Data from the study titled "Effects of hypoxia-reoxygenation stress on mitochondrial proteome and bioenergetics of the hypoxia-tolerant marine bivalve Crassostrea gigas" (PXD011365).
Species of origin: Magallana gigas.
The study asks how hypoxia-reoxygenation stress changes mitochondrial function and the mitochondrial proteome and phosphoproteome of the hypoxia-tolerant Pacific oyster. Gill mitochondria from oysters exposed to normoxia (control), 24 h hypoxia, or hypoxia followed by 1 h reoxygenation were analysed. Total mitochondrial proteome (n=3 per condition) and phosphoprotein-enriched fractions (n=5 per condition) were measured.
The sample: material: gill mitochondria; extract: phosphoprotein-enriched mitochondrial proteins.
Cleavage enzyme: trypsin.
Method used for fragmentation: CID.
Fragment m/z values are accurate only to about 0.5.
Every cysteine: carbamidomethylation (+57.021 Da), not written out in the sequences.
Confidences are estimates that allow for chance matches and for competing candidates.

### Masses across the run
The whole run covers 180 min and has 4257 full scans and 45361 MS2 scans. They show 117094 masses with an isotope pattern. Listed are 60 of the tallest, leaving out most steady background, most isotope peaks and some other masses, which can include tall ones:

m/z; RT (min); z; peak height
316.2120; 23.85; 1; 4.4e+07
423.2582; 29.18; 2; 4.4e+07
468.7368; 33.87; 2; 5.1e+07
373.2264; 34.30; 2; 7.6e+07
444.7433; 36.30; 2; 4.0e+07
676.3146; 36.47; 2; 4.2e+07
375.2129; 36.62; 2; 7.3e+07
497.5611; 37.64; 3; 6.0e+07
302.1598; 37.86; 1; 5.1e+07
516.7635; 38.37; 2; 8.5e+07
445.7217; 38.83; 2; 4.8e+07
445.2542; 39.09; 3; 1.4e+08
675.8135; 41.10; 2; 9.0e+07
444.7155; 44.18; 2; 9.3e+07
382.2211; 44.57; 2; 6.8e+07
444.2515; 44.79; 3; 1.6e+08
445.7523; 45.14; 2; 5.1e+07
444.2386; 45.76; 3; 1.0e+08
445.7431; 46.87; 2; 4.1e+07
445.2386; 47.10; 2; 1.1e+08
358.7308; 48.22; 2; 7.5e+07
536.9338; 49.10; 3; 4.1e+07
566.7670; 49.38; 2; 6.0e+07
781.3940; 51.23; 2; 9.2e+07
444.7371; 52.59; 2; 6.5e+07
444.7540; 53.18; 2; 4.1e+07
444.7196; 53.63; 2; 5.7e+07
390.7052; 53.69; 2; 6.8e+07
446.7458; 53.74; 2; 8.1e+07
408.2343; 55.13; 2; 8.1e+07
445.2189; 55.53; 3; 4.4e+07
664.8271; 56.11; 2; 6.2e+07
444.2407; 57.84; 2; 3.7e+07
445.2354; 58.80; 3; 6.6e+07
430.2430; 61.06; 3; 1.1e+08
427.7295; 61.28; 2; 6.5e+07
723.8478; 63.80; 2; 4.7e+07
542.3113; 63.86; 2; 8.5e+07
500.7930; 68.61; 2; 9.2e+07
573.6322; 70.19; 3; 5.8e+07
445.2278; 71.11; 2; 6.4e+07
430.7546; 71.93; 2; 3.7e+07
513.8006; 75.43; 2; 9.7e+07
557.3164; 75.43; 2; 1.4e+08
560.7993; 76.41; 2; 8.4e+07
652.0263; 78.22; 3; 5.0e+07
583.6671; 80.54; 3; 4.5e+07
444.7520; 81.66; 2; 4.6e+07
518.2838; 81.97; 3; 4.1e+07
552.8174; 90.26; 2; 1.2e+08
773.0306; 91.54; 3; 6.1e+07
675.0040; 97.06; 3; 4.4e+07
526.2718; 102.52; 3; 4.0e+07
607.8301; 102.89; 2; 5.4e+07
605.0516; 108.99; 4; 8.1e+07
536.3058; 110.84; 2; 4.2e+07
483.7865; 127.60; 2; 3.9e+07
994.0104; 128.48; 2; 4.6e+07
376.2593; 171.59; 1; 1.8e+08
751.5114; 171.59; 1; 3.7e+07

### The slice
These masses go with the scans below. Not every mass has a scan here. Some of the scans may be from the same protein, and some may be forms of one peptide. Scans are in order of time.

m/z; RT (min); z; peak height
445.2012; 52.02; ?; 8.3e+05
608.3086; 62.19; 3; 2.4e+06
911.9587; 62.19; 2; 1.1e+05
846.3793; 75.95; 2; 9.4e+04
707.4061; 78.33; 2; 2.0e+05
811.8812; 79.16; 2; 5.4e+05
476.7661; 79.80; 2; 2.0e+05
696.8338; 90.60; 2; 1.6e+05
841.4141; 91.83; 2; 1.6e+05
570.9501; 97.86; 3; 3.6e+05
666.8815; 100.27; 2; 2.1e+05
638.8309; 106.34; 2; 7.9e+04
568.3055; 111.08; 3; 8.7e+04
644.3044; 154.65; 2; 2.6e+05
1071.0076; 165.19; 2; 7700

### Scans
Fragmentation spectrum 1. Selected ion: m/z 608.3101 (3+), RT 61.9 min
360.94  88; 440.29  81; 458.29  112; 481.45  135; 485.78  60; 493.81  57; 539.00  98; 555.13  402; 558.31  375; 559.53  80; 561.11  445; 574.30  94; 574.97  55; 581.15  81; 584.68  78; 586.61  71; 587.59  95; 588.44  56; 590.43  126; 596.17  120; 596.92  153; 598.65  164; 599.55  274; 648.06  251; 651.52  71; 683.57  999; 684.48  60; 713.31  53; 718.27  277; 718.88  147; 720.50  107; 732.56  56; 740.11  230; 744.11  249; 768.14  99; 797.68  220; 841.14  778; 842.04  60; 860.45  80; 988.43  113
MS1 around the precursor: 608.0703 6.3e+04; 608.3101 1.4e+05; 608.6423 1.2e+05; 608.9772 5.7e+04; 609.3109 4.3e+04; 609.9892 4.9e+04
Top candidate: AASDIAM[Oxidation]ADLQPTHPIR
Probability correct: 99%
Next best: none in contention
Protein: 14-3-3 protein epsilon (CGI_10024268, K1R5F2, Magallana gigas)
Assigned peaks: y6++ at 360.94, b5-H2O at 440.29, b5 at 458.29, y8++ at 481.45, y13+++ at 493.81, y9++ at 539.00, y15+++ at 561.11, y10++ at 574.30, y16+++ at 584.68, y11++ at 648.06, b13++ at 651.52, y12++ at 683.57, y6 at 720.50, y13++ at 740.11, y14++ at 797.68, y15++ at 841.14

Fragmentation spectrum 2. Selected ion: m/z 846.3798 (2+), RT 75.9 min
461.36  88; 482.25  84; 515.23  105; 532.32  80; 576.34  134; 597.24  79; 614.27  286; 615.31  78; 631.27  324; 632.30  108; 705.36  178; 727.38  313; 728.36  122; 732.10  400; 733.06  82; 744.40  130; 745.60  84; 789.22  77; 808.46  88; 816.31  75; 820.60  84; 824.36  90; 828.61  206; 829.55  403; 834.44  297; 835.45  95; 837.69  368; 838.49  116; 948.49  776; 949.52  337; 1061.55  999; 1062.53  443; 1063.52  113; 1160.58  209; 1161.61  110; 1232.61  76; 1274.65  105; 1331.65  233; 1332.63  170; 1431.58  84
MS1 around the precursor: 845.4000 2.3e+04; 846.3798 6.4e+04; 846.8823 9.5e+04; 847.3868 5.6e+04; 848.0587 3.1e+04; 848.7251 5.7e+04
Top candidate: DNMGNVLNEEDTVNK
Probability correct: 99%
Next best: none in contention
Protein: GEM-interacting protein (CGI_10014639, K1Q9R3, Magallana gigas)
Assigned peaks: y4 at 461.36, b5-NH3 at 515.23, b5 at 532.32, y5 at 576.34, b6-NH3 at 614.27, b6-NH3 isotope at 615.31, b6 at 631.27, b6 isotope at 632.30, y6 at 705.36, b7-NH3 at 727.38, b7-NH3 isotope at 728.36, y13++ at 732.10, b7 at 744.40, y14++ at 789.22, y7-H2O at 816.31, y7 at 834.44, y7 isotope at 835.45, p-H2O++ at 837.69, y8 at 948.49, y8 isotope at 949.52, y9 at 1061.55, y9 isotope at 1062.53, y10 at 1160.58, y10 isotope at 1161.61, y11 at 1274.65, y12 at 1331.65, b13 at 1431.58

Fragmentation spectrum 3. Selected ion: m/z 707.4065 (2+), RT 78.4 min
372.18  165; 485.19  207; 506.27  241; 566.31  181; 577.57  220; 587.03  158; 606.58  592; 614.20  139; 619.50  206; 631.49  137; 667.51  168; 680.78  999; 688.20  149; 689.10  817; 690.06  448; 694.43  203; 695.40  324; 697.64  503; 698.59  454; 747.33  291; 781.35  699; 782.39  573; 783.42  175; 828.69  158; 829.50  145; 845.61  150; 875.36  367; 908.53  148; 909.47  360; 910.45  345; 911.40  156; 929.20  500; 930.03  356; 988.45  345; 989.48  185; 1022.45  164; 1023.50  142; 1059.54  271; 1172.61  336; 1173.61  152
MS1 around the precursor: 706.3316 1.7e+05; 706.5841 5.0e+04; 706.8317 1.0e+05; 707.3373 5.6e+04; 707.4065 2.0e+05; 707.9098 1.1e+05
Top candidate: LQLALQQINSTGK
Probability correct: 99%
Next best: none in contention
Protein: SAM domain-containing protein (A0A8W8NJM8, Magallana gigas)
Assigned peaks: y5 at 506.27, y11++ at 587.03, b6 at 667.51, y7 at 747.33, y8 at 875.36, b8 at 908.53, y9 at 988.45, y9 isotope at 989.48, b9 at 1022.45, y10 at 1059.54, y11 at 1172.61, y11 isotope at 1173.61

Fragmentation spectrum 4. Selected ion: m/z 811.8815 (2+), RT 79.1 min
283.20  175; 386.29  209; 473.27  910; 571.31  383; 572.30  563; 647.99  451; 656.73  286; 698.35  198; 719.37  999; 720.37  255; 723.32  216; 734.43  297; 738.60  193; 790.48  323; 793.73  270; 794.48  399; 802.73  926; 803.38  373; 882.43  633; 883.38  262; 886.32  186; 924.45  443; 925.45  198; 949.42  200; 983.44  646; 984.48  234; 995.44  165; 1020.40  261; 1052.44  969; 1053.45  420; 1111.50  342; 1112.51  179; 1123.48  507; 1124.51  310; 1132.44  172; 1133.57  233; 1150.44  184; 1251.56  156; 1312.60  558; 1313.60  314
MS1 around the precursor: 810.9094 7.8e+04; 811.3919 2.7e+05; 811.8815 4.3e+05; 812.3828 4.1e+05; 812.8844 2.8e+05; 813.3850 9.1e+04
Top candidate: ADALQAGASQFEASAGK as its M+1 isotope
Probability correct: 15%
Next best: ADALQ[Deamidated]AGASQFEASAGK - 10%; anything else - 75%
Protein: V-SNARE coiled-coil homology domain-containing protein (A0A8W8K4R1, Magallana gigas), if the peptide is right
Assigned peaks under the best match: b8 at 698.35, p-H2O++ at 802.73, p-NH3++ at 803.38, y9 at 924.45, y9 isotope at 925.45, y10 at 995.44, y11 at 1052.44, y11 isotope at 1053.45, y12 at 1123.48, y12 isotope at 1124.51, y13 at 1251.56

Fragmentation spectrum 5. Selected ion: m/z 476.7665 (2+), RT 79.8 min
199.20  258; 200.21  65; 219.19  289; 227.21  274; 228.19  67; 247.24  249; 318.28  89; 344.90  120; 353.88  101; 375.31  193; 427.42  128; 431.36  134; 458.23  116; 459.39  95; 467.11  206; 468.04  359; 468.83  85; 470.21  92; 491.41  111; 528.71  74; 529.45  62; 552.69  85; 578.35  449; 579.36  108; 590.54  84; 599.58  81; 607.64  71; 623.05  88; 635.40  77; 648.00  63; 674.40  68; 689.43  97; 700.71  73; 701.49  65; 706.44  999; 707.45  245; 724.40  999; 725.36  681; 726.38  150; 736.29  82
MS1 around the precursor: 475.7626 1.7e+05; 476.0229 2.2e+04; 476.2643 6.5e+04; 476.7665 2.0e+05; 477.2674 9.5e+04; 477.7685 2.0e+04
Top candidate: VFQFLNGK
Probability correct: 99%
Next best: none in contention
Protein: Large ribosomal subunit protein eL24 (rpl24, Q70MN8, Magallana gigas)
Assigned peaks: a2 at 219.19, b2 at 247.24, y3 at 318.28, y6++ at 353.88, b3 at 375.31, y7++ at 427.42, y4 at 431.36, p-H2O++ at 468.04, y5 at 578.35, y5 isotope at 579.36, b5 at 635.40, y6-NH3 at 689.43, y6 at 706.44, y6 isotope at 707.45

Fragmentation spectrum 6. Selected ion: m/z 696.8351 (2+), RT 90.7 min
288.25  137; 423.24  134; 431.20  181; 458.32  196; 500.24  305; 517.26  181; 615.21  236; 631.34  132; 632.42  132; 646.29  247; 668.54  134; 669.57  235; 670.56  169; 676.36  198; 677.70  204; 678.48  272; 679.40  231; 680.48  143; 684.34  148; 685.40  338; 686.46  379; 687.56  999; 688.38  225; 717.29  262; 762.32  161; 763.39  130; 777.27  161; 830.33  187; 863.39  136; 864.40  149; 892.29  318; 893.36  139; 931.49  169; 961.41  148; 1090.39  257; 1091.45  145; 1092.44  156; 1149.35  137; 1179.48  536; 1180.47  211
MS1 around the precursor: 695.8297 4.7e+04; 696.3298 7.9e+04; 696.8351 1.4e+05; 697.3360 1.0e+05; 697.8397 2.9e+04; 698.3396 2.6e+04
Top candidate: NVSDFLAESDAPK
Probability correct: 99%
Next best: none in contention
Protein: DZF domain-containing protein (A0A8W8HVN3, Magallana gigas)
Assigned peaks: y5-NH3 at 500.24, y5 at 517.26, y6 at 646.29, b6 at 676.36, p-H2O++ at 687.56, y7 at 717.29, y8 at 830.33, y10 at 1092.44, b11 at 1149.35, y11 at 1179.48, y11 isotope at 1180.47

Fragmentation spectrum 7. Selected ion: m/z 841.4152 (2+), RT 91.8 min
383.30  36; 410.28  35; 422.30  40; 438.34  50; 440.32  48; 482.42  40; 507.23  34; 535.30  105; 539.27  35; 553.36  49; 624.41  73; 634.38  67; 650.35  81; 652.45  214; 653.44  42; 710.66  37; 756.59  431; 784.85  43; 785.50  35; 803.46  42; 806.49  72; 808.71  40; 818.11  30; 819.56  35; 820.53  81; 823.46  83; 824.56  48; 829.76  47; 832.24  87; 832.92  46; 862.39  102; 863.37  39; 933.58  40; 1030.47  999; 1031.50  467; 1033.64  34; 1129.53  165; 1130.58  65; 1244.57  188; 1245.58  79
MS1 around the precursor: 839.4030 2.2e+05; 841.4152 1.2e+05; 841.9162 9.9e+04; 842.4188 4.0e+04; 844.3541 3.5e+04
Top candidate: none found

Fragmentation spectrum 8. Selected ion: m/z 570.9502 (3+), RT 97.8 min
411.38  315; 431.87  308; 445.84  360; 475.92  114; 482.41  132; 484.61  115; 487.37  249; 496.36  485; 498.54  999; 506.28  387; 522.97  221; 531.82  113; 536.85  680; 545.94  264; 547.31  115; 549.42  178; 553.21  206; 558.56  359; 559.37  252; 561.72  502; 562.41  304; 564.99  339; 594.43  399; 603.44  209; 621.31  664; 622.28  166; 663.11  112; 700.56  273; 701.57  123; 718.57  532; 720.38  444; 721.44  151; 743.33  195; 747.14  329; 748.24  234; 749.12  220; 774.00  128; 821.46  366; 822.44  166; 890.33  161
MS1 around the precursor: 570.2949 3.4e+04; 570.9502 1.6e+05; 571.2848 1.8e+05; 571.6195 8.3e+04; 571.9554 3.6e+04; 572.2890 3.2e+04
Top candidate: SLHEEFFTVDPVYK
Probability correct: 99%
Next best: none in contention
Protein: Large ribosomal subunit protein uL30m (A0A8W8LCD5, Magallana gigas)
Assigned peaks: y7++ at 411.38, b7++ at 445.84, y8++ at 484.61, b8-H2O++ at 487.37, b8++ at 496.36, y4 at 506.28, b9++ at 545.94, y9++ at 558.56, p-H2O+++ at 564.99, b10++ at 603.44, y5 at 621.31, y5 isotope at 622.28, y6 at 720.38, y6 isotope at 721.44, b6 at 743.33, b13-H2O++ at 774.00, y7 at 821.46, y7 isotope at 822.44, b7 at 890.33

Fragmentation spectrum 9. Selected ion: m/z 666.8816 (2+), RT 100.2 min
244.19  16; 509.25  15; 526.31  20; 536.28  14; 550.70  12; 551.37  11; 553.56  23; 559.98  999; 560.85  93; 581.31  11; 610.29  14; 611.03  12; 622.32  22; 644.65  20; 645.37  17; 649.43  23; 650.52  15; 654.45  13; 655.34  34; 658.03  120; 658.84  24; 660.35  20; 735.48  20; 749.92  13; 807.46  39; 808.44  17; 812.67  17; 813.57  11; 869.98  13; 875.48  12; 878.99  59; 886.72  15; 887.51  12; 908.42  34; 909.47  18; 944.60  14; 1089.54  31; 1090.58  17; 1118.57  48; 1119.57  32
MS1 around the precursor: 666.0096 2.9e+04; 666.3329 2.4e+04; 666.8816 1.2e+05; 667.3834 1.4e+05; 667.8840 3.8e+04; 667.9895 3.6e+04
Top candidate: ITPITFPYGVPK
Probability correct: 99%
Next best: none in contention
Protein: Large ribosomal subunit protein uL30m (A0A8W8LCD5, Magallana gigas)
Assigned peaks: y2 at 244.19, y10++ at 559.98, b6-H2O at 655.34, p-H2O++ at 658.03, y6 at 660.35, y7 at 807.46, y7 isotope at 808.44, y8 at 908.42, y8 isotope at 909.47, b10 at 1089.54, b10 isotope at 1090.58, y10 at 1118.57, y10 isotope at 1119.57

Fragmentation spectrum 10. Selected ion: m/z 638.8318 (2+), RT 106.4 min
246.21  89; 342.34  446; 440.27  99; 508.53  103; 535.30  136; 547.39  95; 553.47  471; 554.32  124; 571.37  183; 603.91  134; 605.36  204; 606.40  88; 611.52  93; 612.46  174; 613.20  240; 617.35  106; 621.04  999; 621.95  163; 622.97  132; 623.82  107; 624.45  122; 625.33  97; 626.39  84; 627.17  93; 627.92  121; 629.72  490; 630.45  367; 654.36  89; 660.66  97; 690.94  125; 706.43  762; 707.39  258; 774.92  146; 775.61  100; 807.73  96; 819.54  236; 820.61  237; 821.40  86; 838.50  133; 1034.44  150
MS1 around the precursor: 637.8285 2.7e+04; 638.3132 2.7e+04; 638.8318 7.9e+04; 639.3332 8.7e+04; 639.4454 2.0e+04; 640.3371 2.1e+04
Top candidate: EINTLTDMLAR
Probability correct: 99%
Next best: none in contention
Protein: SAM domain-containing protein (A0A8W8NJM8, Magallana gigas)
Assigned peaks: y2 at 246.21, b4-H2O at 440.27, b5 at 571.37, y5 at 605.36, y5 isotope at 606.40, p-H2O++ at 629.72, b6-H2O at 654.36, y6 at 706.43, y6 isotope at 707.39, y7 at 819.54, y9 at 1034.44

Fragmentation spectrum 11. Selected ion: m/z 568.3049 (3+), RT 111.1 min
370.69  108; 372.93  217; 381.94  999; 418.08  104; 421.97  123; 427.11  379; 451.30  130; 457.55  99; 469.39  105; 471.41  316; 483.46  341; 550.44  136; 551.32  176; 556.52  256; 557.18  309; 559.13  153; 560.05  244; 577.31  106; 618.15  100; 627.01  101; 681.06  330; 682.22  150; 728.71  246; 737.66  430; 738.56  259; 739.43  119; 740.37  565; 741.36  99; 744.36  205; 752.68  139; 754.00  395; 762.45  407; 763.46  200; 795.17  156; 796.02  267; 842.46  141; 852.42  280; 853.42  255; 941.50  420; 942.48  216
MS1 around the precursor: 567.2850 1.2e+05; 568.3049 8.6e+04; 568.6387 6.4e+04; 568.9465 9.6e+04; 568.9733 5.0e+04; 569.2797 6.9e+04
Top candidate: NDIEKIEVPTLFER
Probability correct: 90%
Next best: none in contention
Protein: Selenocysteine-specific elongation factor (A0A8W8JMC5, Magallana gigas)
Assigned peaks: y6++ at 381.94, b7++ at 421.97, y3 at 451.30, b8++ at 471.41, b11++ at 627.01, y11++ at 681.06, y12++ at 737.66, y6-H2O at 744.36, y6 at 762.45, y6 isotope at 763.46, y13++ at 795.17, b7 at 842.46, b8 at 941.50, b8 isotope at 942.48

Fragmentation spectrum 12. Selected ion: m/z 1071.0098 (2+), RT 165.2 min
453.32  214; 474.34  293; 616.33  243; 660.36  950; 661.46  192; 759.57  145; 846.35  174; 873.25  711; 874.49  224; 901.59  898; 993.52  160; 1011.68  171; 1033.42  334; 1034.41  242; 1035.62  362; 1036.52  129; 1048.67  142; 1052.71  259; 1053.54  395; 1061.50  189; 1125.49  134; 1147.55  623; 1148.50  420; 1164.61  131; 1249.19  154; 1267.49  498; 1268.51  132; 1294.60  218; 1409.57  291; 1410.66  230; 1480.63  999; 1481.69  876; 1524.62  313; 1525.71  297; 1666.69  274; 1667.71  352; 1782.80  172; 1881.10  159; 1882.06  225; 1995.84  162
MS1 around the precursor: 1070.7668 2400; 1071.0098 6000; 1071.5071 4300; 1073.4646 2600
Top candidate: no confident match

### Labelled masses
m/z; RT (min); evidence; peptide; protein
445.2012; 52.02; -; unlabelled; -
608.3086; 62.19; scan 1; AASDIAM[Oxidation]ADLQPTHPIR; 14-3-3 protein epsilon (K1R5F2)
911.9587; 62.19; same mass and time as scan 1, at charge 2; AASDIAM[Oxidation]ADLQPTHPIR; 14-3-3 protein epsilon (K1R5F2)
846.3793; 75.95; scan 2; DNMGNVLNEEDTVNK; GEM-interacting protein (K1Q9R3)
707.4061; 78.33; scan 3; LQLALQQINSTGK; SAM domain-containing protein (A0A8W8NJM8)
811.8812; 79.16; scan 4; ADALQAGASQFEASAGK as its M+1 isotope (only a guess); V-SNARE coiled-coil homology domain-containing protein (A0A8W8K4R1), if the peptide is right
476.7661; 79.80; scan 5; VFQFLNGK; rpl24
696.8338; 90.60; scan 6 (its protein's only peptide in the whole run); NVSDFLAESDAPK; DZF domain-containing protein (A0A8W8HVN3) (rests on one peptide)
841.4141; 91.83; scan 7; unlabelled; -
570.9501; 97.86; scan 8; SLHEEFFTVDPVYK; Large ribosomal subunit protein uL30m (A0A8W8LCD5)
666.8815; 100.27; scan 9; ITPITFPYGVPK; Large ribosomal subunit protein uL30m (A0A8W8LCD5)
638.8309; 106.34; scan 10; EINTLTDMLAR; SAM domain-containing protein (A0A8W8NJM8)
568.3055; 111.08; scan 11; NDIEKIEVPTLFER; Selenocysteine-specific elongation factor (A0A8W8JMC5)
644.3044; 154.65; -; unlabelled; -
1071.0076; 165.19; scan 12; unlabelled; -

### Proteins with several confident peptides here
- Scans 3 and 10: 2 peptides of SAM domain-containing protein (A0A8W8NJM8, Magallana gigas). These scans cover residues 438-450 and 694-704 of its 716 residues.
- Scans 8 and 9: 2 peptides of Large ribosomal subunit protein uL30m (A0A8W8LCD5, Magallana gigas). These scans cover residues 126-137 and 197-210 of its 245 residues.